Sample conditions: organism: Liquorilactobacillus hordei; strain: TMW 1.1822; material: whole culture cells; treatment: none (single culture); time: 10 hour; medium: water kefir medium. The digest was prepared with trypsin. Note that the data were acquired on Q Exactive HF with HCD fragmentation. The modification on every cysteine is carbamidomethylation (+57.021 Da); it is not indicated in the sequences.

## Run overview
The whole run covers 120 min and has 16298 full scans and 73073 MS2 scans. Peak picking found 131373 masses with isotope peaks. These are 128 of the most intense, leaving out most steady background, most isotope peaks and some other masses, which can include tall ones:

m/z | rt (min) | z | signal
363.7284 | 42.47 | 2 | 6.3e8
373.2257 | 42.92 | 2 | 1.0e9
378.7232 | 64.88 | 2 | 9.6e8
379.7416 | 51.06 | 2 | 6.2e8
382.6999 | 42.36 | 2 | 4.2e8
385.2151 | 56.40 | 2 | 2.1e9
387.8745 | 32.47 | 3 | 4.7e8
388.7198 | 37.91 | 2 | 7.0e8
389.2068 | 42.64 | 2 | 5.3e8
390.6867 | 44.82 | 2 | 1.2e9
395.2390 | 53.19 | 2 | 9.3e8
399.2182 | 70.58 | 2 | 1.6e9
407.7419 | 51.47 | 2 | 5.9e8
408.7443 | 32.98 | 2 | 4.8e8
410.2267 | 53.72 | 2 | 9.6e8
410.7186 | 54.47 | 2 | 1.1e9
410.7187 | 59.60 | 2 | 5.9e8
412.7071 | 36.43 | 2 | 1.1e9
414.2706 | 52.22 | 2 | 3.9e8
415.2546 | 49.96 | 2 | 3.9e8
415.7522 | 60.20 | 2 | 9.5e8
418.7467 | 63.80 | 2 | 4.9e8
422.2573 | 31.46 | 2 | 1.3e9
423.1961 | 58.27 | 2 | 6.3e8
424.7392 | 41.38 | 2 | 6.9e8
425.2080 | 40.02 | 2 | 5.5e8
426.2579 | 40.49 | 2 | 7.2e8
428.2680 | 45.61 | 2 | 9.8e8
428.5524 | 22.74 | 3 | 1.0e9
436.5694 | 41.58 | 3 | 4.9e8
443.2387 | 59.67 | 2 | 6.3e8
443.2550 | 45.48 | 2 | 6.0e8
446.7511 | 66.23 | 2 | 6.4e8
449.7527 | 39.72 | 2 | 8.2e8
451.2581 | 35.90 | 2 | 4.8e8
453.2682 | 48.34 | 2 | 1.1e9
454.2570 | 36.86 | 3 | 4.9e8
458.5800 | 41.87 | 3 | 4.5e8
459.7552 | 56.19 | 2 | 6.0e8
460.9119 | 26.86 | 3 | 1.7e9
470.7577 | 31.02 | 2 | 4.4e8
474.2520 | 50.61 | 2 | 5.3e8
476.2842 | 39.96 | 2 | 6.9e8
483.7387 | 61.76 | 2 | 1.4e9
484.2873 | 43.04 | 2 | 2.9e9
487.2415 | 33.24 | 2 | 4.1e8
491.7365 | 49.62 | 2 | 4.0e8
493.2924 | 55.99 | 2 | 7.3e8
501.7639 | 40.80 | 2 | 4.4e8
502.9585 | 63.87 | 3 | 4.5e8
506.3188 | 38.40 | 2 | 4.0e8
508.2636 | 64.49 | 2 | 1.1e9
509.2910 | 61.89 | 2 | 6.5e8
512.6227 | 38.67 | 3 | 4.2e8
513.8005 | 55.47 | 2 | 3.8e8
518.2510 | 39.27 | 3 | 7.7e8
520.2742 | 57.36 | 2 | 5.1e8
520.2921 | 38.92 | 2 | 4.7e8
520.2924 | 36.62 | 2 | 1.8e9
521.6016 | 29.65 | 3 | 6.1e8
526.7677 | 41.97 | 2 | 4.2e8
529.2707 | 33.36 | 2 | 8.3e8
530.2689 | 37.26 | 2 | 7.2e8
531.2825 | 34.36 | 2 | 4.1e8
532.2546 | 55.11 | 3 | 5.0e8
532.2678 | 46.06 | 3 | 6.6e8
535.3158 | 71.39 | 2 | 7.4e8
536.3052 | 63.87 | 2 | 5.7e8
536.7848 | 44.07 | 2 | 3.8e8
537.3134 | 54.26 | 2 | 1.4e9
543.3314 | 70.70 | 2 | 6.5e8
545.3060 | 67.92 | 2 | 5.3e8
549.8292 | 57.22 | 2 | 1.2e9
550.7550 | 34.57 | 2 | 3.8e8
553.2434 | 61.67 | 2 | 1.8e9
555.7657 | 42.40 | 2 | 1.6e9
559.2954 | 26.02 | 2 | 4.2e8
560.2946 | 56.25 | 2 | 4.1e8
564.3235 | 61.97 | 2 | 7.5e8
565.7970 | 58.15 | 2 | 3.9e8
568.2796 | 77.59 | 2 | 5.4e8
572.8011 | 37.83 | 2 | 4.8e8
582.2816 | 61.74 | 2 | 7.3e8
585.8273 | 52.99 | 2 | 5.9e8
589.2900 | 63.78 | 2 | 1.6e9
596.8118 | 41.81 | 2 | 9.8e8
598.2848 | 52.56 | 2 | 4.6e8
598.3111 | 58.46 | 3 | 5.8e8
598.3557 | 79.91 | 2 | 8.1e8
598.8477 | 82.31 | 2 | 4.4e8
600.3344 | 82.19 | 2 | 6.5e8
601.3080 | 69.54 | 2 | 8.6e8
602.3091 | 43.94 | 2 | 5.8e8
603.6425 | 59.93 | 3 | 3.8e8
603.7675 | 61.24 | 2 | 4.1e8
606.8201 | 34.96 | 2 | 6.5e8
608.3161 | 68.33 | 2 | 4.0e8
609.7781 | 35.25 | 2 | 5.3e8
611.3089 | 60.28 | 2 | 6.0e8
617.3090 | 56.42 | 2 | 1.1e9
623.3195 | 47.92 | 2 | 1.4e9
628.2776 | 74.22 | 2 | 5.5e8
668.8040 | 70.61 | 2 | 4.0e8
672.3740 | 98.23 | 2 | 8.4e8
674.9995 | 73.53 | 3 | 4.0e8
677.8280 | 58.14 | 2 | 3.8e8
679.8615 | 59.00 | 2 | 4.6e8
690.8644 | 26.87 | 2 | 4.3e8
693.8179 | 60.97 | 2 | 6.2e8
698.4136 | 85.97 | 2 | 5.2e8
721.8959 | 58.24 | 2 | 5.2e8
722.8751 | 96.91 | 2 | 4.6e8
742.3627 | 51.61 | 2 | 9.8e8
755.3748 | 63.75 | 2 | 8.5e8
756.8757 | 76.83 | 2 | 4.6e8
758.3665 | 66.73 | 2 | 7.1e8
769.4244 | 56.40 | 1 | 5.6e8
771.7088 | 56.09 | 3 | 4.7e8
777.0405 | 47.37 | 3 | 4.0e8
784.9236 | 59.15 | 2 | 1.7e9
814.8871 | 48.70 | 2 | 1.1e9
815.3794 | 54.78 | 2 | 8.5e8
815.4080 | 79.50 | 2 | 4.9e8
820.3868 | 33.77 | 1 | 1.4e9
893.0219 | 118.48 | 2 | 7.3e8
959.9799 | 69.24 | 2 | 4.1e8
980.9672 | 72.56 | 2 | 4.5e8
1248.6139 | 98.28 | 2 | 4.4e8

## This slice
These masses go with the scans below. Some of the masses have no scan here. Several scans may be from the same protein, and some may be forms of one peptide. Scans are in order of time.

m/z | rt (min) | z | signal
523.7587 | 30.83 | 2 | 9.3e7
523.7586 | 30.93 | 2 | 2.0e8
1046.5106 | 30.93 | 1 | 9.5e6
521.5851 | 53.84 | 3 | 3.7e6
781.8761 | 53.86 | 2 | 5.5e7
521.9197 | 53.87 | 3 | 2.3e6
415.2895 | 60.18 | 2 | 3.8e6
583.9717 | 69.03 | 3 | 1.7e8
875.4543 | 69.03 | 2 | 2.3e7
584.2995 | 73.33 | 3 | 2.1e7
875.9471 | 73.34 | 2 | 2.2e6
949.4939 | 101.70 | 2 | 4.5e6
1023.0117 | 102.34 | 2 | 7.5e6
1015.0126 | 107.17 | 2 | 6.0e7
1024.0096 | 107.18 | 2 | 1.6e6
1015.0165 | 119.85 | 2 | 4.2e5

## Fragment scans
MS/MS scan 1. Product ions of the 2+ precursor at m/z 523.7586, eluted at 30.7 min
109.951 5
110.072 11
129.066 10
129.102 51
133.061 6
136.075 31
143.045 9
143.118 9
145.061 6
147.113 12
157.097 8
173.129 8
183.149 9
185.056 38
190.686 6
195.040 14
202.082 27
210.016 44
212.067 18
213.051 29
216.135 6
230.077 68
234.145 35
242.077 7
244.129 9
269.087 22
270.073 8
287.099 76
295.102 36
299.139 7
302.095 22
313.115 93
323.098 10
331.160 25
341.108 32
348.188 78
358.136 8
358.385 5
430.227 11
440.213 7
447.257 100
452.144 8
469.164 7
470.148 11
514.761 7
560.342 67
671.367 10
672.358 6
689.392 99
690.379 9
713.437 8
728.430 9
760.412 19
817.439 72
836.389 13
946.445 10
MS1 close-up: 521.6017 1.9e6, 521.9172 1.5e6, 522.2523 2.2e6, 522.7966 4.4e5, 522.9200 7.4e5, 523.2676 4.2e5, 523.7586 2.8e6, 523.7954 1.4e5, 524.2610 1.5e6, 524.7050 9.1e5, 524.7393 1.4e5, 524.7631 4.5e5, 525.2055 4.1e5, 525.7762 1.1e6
Top hit: DNGAEIVNSK 99%
Peaks accounted for:
447.257 y4
348.188 y3
287.099 b3
817.439 y8
230.077 b2
560.342 y5
129.102 y1-H2O
234.145 y2
341.108 b4-NH3
213.051 b2-NH3
202.082 a2
331.160 y3-NH3
269.087 b3-H2O
760.412 y7
212.067 b2-H2O
147.113 y1
430.227 y4-NH3
470.148 b5-NH3
129.066 GA internal
671.367 y6-H2O
358.136 b4
270.073 b3-NH3
469.164 b5-H2O
672.358 y6-NH3
216.135 y2-H2O

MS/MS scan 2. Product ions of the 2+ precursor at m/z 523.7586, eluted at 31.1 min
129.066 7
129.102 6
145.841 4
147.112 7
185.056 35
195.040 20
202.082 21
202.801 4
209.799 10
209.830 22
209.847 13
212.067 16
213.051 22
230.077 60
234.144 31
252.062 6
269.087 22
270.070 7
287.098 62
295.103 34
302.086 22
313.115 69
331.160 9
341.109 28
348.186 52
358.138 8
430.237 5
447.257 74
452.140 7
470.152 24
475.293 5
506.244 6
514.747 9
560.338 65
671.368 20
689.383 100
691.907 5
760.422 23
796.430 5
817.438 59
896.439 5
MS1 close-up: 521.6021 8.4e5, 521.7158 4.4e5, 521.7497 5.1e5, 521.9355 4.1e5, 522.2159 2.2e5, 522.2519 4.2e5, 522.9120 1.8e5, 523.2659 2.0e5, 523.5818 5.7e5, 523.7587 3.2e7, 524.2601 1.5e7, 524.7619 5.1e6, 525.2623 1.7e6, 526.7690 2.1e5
The same precursor as scan 1 and at about the same time. Recurring here: scan 1's b4, y1, y2, y3, y4, y5, y7 and y8.
Top hit: DNGAEIVNSK 99%
Peaks accounted for:
689.383 y6
447.257 y4
560.338 y5
287.098 b3
230.077 b2
817.438 y8
348.186 y3
234.144 y2
341.109 b4-NH3
470.152 b5-NH3
760.422 y7
269.087 b3-H2O
213.051 b2-NH3
202.082 a2
671.368 y6-H2O
212.067 b2-H2O
331.160 y3-NH3
514.747 p-H2O++
358.138 b4
270.070 b3-NH3
147.112 y1
129.066 GA internal
129.102 y1-H2O

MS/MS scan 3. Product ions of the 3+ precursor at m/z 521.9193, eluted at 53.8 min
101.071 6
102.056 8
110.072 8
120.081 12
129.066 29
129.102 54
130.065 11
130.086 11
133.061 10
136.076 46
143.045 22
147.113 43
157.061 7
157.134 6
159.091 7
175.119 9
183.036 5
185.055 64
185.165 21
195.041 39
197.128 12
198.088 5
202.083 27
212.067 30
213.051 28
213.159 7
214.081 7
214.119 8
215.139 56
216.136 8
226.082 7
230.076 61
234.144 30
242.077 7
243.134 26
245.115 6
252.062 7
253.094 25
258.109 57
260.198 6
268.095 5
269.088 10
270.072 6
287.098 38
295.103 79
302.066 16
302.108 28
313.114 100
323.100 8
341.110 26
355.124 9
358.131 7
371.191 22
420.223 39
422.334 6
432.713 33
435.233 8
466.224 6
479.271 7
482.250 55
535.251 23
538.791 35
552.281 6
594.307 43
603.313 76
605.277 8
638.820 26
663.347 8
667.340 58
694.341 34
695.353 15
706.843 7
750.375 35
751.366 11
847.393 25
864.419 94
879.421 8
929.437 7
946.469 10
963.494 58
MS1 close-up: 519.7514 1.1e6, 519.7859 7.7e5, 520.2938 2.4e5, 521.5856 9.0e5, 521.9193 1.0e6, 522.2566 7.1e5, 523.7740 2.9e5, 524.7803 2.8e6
Top hit: DNGAEIVNSKDWSK with an M+1 precursor 99%
Peaks accounted for:
864.419 y7
603.313 y10++
230.076 b2
667.340 y12++
963.494 y8
258.109 GAE internal
215.139 EI-CO internal
482.250 y8++
129.102 y1-H2O
594.307 y10-H2O++
147.113 y1
420.223 y3
287.098 b3
538.791 y9++
750.375 y6
432.713 y7++
234.144 y2
212.067 b2-H2O
129.066 GA internal
213.051 b2-NH3
202.083 a2
243.134 EI internal
341.110 b4-NH3
847.393 y7-NH3
535.251 y4
371.191 GAEI internal
185.165 IV-CO internal
130.086 y1-NH3
946.469 y8-NH3
269.088 b3-H2O
102.056 Imm-E
663.347 y5
214.119 VN internal
216.136 y2-H2O
358.131 b4
213.159 IV internal
159.091 Imm-W
101.071 GA-CO internal
270.072 b3-NH3

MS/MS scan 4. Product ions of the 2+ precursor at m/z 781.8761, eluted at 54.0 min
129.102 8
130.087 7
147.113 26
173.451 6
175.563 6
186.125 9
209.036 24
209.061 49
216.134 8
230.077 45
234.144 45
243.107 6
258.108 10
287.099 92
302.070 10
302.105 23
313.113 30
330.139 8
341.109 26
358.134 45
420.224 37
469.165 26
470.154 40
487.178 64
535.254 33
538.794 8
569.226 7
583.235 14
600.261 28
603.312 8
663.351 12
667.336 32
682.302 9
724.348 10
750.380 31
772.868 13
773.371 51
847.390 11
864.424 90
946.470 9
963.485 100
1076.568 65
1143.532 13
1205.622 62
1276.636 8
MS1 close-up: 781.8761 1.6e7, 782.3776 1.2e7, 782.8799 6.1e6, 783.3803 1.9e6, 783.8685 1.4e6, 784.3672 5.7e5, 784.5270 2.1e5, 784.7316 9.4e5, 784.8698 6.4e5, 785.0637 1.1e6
Relative to scan 1, the neutral mass is about 516.23 Da heavier. Recurring here: that scan's b2, b3, b4, y1 and y2. Moved by the same mass: that scan's y3 to 864.424 (y7 here), y4 to 963.485 (y8 here), y5 to 1076.568 (y9 here), y7 to 1276.636 (y11 here).
Top hit: DNGAEIVNSKDWSK 99%
Peaks accounted for:
963.485 y8
287.099 b3
864.424 y7
1076.568 y9
487.178 b5
1205.622 y10
773.371 p-NH3++
230.077 b2
234.144 y2
358.134 b4
470.154 b5-NH3
420.224 y3
535.254 y4
667.336 y12++
750.380 y6
600.261 b6
469.165 b5-H2O
341.109 b4-NH3
147.113 y1
583.235 b6-NH3
772.868 p-H2O++
1143.532 b11
663.351 y5
847.390 y7-NH3
724.348 y13++
258.108 GAE internal
682.302 b7-NH3
946.470 y8-NH3
603.312 y10++
1276.636 y11
129.102 y1-H2O
216.134 y2-H2O
538.794 y9++
330.139 a4
130.087 y1-NH3
243.107 NGA internal

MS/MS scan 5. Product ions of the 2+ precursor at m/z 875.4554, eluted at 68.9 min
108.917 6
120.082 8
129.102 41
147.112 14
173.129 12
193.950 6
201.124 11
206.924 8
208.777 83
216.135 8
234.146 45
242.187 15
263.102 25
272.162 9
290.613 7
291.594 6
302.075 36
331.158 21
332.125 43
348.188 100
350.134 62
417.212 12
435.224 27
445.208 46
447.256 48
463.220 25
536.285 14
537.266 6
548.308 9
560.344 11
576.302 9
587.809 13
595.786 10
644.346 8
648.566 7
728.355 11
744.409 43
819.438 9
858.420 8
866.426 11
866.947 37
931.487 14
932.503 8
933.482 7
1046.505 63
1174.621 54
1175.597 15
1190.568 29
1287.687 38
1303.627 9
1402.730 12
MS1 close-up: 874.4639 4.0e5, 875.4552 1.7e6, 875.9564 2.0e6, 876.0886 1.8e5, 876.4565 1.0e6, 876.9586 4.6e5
Compared with scan 1, the neutral mass is about 703.39 Da heavier. The peaks in common include scan 1's y1, y2, y3, y4 and y5. Moved by the same mass: scan 1's b2 to 933.482 (b8 here).
Top hit: FDSILKDNGAEIVNSK 99%
Peaks accounted for:
348.188 y3
1046.505 y10
350.134 b3
1174.621 y11
447.256 y4
445.208 b4-H2O
234.146 y2
744.409 y14++
332.125 b3-H2O
129.102 y1-H2O
1287.687 y12
866.947 p-NH3++
1190.568 b11
435.224 a4
263.102 b2
463.220 b4
331.158 y3-NH3
242.187 LK internal
931.487 y9
147.112 y1
587.809 y11++
173.129 SI-CO internal
1402.730 b13
560.344 y5
201.124 SI internal
595.786 b11++
548.308 a5
576.302 b5
819.438 b7
216.135 y2-H2O
120.082 Imm-F
644.346 y12++
933.482 b8

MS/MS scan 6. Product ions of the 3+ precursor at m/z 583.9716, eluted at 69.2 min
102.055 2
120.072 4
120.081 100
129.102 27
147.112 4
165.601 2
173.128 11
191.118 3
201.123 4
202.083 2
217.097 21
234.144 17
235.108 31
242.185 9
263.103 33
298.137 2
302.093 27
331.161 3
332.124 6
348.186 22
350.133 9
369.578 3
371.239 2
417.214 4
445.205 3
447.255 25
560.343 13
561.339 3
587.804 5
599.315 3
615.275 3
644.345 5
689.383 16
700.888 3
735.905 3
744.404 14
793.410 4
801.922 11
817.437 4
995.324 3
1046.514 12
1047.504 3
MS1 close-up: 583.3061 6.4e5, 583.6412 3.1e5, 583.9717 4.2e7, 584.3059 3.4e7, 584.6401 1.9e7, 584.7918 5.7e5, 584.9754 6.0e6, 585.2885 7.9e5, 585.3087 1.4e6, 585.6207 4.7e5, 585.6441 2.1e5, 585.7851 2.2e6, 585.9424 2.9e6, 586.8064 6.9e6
Same neutral mass as scan 5, at another charge and at about the same time. Shared peaks include scan 5's y2, y3, y4, y5, y10, y11++, y12++ and y14++.
Top hit: FDSILKDNGAEIVNSK 99%
Peaks accounted for:
120.081 Imm-F
263.103 b2
235.108 a2
129.102 y1-H2O
447.255 y4
348.186 y3
234.144 y2
689.383 y6
744.404 y14++
560.343 y5
1046.514 y10
173.128 SI-CO internal
801.922 y15++
350.133 b3
242.185 LK internal
332.124 b3-H2O
587.804 y11++
644.345 y12++
817.437 y8
201.123 SI internal
147.112 y1
331.161 y3-NH3
445.205 b4-H2O
700.888 y13++
102.055 Imm-E
202.083 NS internal

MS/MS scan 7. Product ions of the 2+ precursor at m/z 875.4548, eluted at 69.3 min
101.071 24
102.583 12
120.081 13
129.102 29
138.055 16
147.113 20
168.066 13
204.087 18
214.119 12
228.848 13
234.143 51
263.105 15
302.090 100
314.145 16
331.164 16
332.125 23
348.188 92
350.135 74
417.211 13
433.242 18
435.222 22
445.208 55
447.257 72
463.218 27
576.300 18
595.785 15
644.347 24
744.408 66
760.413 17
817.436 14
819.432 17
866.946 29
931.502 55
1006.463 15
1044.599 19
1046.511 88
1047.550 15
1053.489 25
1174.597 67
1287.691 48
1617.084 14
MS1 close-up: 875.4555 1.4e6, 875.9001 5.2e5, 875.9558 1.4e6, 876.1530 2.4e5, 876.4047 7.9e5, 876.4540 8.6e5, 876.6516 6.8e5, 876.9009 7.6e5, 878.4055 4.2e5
Same precursor as scan 5 and at about the same time. Shared peaks include scan 5's y3, y4, y9, y10, y11, y12, y12++ and y14++.
Top hit: FDSILKDNGAEIVNSK 99%
Peaks accounted for:
348.188 y3
1046.511 y10
350.135 b3
447.257 y4
1174.597 y11
744.408 y14++
931.502 y9
445.208 b4-H2O
234.143 y2
1287.691 y12
866.946 p-NH3++
129.102 y1-H2O
463.218 b4
644.347 y12++
332.125 b3-H2O
435.222 a4
147.113 y1
576.300 b5
760.413 y7
819.432 b7
331.164 y3-NH3
595.785 b11++
263.105 b2
817.436 y8
120.081 Imm-F
214.119 VN internal

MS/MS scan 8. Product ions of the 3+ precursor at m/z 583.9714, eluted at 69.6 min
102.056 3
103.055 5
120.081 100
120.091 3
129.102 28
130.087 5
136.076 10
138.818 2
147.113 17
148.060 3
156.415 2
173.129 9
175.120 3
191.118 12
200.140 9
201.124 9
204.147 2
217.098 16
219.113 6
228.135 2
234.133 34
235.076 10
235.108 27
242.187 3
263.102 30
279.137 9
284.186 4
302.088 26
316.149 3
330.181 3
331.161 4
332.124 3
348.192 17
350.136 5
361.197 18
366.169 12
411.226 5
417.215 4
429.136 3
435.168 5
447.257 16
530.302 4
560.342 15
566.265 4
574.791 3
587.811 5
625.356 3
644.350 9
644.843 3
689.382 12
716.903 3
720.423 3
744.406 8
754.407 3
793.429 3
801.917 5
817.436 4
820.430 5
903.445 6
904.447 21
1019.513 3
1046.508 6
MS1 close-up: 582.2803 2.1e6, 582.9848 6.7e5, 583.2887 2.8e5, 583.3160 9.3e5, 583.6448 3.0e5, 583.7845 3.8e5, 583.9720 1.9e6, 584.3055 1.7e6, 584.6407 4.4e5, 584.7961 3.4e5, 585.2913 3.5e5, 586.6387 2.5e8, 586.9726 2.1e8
Same precursor as scan 6 and at about the same time. Recurring here: that scan's y5, y6, y8, y10, y11++, y12++, y14++ and y15++.
Top hit: FDSILKDNGAEIVNSK 99%
Peaks accounted for:
120.081 Imm-F
263.102 b2
129.102 y1-H2O
235.108 a2
147.113 y1
348.192 y3
447.257 y4
560.342 y5
689.382 y6
201.124 SI internal
644.350 y12++
173.129 SI-CO internal
744.406 y14++
1046.508 y10
130.087 y1-NH3
587.811 y11++
801.917 y15++
350.136 b3
817.436 y8
331.161 y3-NH3
316.149 DSI internal
242.187 LK internal
332.124 b3-H2O
330.181 y3-H2O
102.056 Imm-E

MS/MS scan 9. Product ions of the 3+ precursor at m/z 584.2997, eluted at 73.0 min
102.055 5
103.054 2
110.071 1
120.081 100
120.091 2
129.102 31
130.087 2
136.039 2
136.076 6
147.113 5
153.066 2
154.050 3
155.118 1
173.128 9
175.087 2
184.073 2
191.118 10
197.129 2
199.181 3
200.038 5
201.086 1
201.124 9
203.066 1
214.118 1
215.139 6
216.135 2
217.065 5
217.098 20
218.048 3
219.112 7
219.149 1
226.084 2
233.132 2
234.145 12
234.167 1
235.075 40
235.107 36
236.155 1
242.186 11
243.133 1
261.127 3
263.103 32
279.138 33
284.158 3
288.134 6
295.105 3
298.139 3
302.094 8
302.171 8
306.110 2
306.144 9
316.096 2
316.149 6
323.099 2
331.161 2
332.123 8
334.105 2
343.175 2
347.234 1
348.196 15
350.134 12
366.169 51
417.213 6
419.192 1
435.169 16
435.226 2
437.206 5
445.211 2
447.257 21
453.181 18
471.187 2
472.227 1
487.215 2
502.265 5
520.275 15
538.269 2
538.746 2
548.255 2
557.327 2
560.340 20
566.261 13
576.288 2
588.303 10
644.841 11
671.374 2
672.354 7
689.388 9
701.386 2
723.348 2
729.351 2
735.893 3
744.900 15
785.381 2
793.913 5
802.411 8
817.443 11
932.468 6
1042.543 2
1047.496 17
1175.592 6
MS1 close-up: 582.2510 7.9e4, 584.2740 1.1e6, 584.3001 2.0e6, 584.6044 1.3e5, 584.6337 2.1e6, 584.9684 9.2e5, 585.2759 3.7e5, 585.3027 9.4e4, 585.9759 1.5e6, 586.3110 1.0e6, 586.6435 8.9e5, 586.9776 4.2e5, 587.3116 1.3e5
Compared with scan 5, the neutral mass is about 0.98 Da heavier. Shared peaks include scan 5's b2, b3, y1, y2, y4 and y5. Shifted by that mass, divided by the ion's charge: scan 5's y9 to 932.468, y10 to 1047.496, y11 to 1175.592, y11++ to 588.303, y12++ to 644.841.
Top hit: FDSILKDN[+0.9840]GAEIVNSK 99%
Peaks accounted for:
120.081 Imm-F
235.107 a2
263.103 b2
129.102 y1-H2O
447.257 y4
560.340 y5
1047.496 y10
744.900 y14++
350.134 b3
234.145 y2
817.443 y8
242.186 LK internal
644.841 y12++
588.303 y11++
689.388 y6
201.124 SI internal
173.128 SI-CO internal
802.411 y15++
332.123 b3-H2O
672.354 y6-NH3
215.139 EI-CO internal
1175.592 y11
932.468 y9
316.149 DSI internal
147.113 y1
102.055 Imm-E
735.893 y14-H2O++
298.139 DSI-H2O internal
130.087 y1-NH3
445.211 b4-H2O
216.135 y2-H2O
331.161 y3-NH3
671.374 y6-H2O
701.386 y13++
201.086 AE internal
243.133 EI internal
203.066 DS internal
214.118 VN internal

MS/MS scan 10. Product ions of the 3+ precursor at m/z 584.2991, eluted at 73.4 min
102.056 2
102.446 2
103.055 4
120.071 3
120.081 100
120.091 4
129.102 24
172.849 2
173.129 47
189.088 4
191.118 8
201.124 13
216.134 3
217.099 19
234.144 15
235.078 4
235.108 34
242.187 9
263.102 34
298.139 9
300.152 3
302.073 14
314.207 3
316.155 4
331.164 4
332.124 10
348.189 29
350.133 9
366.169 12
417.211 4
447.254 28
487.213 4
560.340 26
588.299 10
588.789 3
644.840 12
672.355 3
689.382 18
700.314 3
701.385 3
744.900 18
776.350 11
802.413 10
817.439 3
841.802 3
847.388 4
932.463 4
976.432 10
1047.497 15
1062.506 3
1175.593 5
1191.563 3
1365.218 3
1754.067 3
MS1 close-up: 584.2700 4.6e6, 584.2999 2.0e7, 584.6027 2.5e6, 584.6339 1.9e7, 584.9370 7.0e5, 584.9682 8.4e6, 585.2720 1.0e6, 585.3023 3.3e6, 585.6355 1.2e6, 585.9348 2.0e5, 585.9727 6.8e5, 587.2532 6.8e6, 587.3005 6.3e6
Same precursor as scan 9 and at about the same time. Recurring here: scan 9's y9, y10, y11, y11++, y12++, y13++, y14++ and y15++.
Top hit: FDSILKDN[+0.9840]GAEIVNSK 99%
Peaks accounted for:
120.081 Imm-F
173.129 SI-CO internal
235.108 a2
263.102 b2
348.189 y3
447.254 y4
560.340 y5
129.102 y1-H2O
689.382 y6
744.900 y14++
1047.497 y10
234.144 y2
201.124 SI internal
644.840 y12++
332.124 b3-H2O
588.299 y11++
802.413 y15++
350.133 b3
242.187 LK internal
1175.593 y11
932.463 y9
331.164 y3-NH3
1191.563 b11
1062.506 b10
672.355 y6-NH3
817.439 y8
314.207 SIL internal
216.134 y2-H2O
701.385 y13++
102.056 Imm-E

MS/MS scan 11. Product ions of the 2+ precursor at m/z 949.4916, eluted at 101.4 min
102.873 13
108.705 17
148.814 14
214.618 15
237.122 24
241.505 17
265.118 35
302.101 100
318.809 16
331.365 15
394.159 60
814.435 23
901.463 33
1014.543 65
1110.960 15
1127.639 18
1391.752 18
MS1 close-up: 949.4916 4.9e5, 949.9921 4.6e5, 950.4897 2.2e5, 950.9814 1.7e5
Top hit: TYEITYIISPAIDEAAK 90%
Peaks accounted for:
1014.543 y10
394.159 b3
265.118 b2
901.463 y9
237.122 a2
814.435 y8
1391.752 y13
1127.639 y11

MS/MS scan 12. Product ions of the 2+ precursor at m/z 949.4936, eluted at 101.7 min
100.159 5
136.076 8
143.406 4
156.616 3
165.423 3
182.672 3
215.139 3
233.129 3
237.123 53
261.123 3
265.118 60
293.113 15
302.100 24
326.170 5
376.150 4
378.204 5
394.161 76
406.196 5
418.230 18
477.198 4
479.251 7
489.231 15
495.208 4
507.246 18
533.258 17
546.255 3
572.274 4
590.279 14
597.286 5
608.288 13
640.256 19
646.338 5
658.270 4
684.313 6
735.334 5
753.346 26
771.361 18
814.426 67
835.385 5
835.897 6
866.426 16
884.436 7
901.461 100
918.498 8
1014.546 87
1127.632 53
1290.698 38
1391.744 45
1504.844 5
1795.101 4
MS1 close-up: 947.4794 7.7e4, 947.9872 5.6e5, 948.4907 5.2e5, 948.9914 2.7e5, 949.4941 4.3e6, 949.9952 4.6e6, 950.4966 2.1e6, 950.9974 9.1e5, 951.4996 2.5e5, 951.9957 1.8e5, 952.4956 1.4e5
The same precursor as scan 11 and at about the same time. Shared peaks include that scan's b2, b3, y8, y9, y10, y11 and y13.
Top hit: TYEITYIISPAIDEAAK 99%
Peaks accounted for:
901.461 y9
1014.546 y10
394.161 b3
814.426 y8
265.118 b2
237.123 a2
1127.632 y11
1391.744 y13
1290.698 y12
753.346 b6-H2O
771.361 b6
507.246 b4
418.230 y4
533.258 y5
866.426 b7-H2O
489.231 b4-H2O
293.113 YE internal
590.279 b5-H2O
608.288 b5
136.076 Imm-Y
479.251 a4
884.436 b7
406.196 YEI internal
1504.844 y14
378.204 ITY internal
597.286 PAIDEA internal
646.338 y6
376.150 b3-H2O
215.139 IT internal

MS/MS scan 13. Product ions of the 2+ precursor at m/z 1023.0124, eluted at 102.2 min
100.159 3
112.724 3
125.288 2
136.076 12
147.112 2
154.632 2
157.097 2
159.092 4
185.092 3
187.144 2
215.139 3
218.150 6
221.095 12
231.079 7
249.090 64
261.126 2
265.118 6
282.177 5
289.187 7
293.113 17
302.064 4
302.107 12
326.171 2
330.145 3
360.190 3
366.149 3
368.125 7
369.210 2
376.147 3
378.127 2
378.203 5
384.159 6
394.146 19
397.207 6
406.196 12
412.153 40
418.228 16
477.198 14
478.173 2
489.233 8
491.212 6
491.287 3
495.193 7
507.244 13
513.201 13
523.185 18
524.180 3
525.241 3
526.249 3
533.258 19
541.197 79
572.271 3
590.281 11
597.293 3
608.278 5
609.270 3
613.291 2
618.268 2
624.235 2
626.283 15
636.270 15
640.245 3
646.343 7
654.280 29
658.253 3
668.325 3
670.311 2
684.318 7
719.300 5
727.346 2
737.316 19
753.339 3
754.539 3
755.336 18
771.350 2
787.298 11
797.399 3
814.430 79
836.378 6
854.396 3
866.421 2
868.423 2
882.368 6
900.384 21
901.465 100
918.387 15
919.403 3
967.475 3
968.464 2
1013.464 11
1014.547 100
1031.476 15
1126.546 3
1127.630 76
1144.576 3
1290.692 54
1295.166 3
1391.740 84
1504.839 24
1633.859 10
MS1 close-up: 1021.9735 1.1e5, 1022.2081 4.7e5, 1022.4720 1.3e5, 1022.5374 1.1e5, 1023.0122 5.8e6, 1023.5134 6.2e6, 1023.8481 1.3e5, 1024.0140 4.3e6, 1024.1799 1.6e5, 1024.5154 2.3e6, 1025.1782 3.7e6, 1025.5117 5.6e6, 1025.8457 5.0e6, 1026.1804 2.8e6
Relative to scan 12, the neutral mass is about 147.04 Da heavier. Recurring here: that scan's y6, y8, y9, y10, y11, y12, y13 and y14. Moved by the same mass: that scan's b2 to 412.153 (b3 here), b3 to 541.197 (b4 here), b4 to 654.280 (b5 here), b6 to 918.387 (b7 here), b7 to 1031.476 (b8 here).
Top hit: M[+15.9949]TYEITYIISPAIDEAAK 99%
Peaks accounted for:
901.465 y9
1014.547 y10
1391.740 y13
541.197 b4
814.430 y8
1127.630 y11
249.090 b2
1290.692 y12
412.153 b3
654.280 b5
1504.839 y14
900.384 b7-H2O
394.146 b3-H2O
737.316 b6-H2O
533.258 y5
523.185 b4-H2O
293.113 YE internal
418.228 y4
626.283 a5
918.387 b7
636.270 b5-H2O
1031.476 b8
477.198 b4-CH4SO
507.244 TYEI internal
513.201 a4
136.076 Imm-Y
406.196 YEI internal
221.095 a2
1013.464 b8-H2O
590.281 b5-CH4SO
1633.859 y15
289.187 y3
231.079 b2-H2O
646.343 y6
265.118 TY internal
218.150 y2
384.159 a3
397.207 PAID internal
378.203 ITY internal
797.399 y8-NH3
360.190 ITY-H2O internal
1126.546 b9-H2O
491.287 ITYI internal
854.396 b7-CH4SO
526.249 PAIDE internal
215.139 IT internal
967.475 b8-CH4SO
185.092 b2-CH4SO
147.112 y1
187.144 IT-CO internal

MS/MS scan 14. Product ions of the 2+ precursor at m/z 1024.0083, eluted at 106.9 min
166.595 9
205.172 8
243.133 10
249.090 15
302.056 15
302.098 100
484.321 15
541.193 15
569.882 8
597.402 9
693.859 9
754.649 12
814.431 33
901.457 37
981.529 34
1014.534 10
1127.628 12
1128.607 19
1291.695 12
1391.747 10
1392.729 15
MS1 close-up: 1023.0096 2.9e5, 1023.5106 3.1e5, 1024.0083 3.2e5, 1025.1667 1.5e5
Top hit: M[+15.9949]TYEITYIISPAIDEAAK with an M+2 precursor 90%
Peaks accounted for:
901.457 y9
814.431 y8
541.193 b4
249.090 b2
1127.628 y11
1014.534 y10
1391.747 y13

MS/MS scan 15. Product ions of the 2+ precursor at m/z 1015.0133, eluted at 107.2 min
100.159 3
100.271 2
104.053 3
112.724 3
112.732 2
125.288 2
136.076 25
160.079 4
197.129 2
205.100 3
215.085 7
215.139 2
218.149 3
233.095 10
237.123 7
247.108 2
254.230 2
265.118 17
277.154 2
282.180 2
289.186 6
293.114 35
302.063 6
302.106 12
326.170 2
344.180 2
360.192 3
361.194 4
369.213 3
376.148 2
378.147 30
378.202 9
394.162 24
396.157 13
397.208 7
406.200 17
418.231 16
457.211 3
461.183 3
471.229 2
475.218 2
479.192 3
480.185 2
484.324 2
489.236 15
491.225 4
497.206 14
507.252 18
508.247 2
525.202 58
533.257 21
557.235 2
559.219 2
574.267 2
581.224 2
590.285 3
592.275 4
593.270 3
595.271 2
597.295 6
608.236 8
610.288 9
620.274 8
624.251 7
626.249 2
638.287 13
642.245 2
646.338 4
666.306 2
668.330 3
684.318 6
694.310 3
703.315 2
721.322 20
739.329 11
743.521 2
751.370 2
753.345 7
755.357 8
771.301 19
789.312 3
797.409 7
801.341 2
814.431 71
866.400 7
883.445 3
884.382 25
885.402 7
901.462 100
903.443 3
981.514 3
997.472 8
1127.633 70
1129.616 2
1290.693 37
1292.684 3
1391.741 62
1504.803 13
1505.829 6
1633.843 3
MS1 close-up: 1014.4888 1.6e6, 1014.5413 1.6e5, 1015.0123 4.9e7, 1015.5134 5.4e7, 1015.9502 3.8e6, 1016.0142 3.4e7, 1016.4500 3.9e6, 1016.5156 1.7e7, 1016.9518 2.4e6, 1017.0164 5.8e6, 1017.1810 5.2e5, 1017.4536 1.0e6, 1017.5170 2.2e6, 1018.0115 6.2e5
Against scan 13, the neutral mass is about 16.00 Da lighter. Shared peaks include that scan's y5, y6, y8, y9, y11, y12, y13 and y15. Moved by the same mass: scan 13's b2 to 233.095, b3 to 396.157, b4 to 525.202, b5 to 638.287.
Top hit: MTYEITYIISPAIDEAAK 99%
Peaks accounted for:
901.462 y9
814.431 y8
1127.633 y11
1391.741 y13
525.202 b4
1290.693 y12
293.114 YE internal
378.147 b3-H2O
136.076 Imm-Y
884.382 b7-H2O
394.162 TYE internal
533.257 y5
721.322 b6-H2O
265.118 TY internal
406.200 YEI internal
418.231 y4
497.206 a4
638.287 b5
1504.803 y14
396.157 b3
739.329 b6
233.095 b2
610.288 a5
378.202 ITY internal
997.472 b8-H2O
620.274 b5-H2O
237.123 TY-CO internal
215.085 b2-H2O
397.208 PAID internal
797.409 y8-NH3
289.186 y3
646.338 y6
883.445 y9-H2O
369.213 ISPA internal
104.053 Imm-M
218.149 y2
1633.843 y15
360.192 ITY-H2O internal
205.100 a2
376.148 TYE-H2O internal
215.139 IT internal
326.170 EIT-H2O internal
197.129 IT-H2O internal
282.180 PAI internal
344.180 EIT internal
277.154 YI internal
247.108 TY-H2O internal

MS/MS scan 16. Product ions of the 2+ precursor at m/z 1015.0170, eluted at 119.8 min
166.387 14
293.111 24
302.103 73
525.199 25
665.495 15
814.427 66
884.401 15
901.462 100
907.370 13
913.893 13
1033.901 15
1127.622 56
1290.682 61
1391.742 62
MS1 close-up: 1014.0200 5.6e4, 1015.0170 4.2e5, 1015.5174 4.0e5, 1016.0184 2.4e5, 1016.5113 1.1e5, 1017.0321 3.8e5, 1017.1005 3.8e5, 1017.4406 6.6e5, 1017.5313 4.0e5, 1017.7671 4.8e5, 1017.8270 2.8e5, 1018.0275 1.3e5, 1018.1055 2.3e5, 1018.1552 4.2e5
Same precursor as scan 15, but 13 min later. Recurring here: that scan's b4, y8, y9, y11, y12 and y13.
Top hit: MTYEITYIISPAIDEAAK 90%
Peaks accounted for:
901.462 y9
814.427 y8
1391.742 y13
1290.682 y12
1127.622 y11
525.199 b4
293.111 YE internal
884.401 b7-H2O

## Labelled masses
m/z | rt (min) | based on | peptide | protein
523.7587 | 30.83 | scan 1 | DNGAEIVNSK | rpsF
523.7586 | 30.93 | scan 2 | DNGAEIVNSK | rpsF
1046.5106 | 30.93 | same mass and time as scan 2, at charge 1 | DNGAEIVNSK | rpsF
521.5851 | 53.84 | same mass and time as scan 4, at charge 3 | DNGAEIVNSKDWSK | rpsF
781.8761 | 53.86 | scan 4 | DNGAEIVNSKDWSK | rpsF
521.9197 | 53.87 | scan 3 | DNGAEIVNSKDWSK with an M+1 precursor | rpsF
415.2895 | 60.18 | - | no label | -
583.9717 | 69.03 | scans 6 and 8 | FDSILKDNGAEIVNSK | rpsF
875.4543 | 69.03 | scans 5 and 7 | FDSILKDNGAEIVNSK | rpsF
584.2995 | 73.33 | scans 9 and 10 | FDSILKDN[+0.9840]GAEIVNSK | rpsF
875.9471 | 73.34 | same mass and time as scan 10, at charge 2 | FDSILKDN[+0.9840]GAEIVNSK | rpsF
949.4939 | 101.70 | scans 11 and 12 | TYEITYIISPAIDEAAK | rpsF
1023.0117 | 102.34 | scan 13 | M[+15.9949]TYEITYIISPAIDEAAK | rpsF
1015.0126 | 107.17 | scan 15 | MTYEITYIISPAIDEAAK | rpsF
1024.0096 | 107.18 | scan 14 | M[+15.9949]TYEITYIISPAIDEAAK with an M+2 precursor | rpsF
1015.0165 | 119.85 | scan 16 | MTYEITYIISPAIDEAAK | rpsF

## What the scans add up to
- Scans 1, 2, 3, 4, 5, 6, 7, 8, 9, 10, 11, 12, 13, 14, 15 and 16: 5 peptides of Small ribosomal subunit protein bS6 (rpsF, A0A3Q8C882, Liquorilactobacillus hordei). These scans cover residues 1-18 and 25-44 of its 95 residues.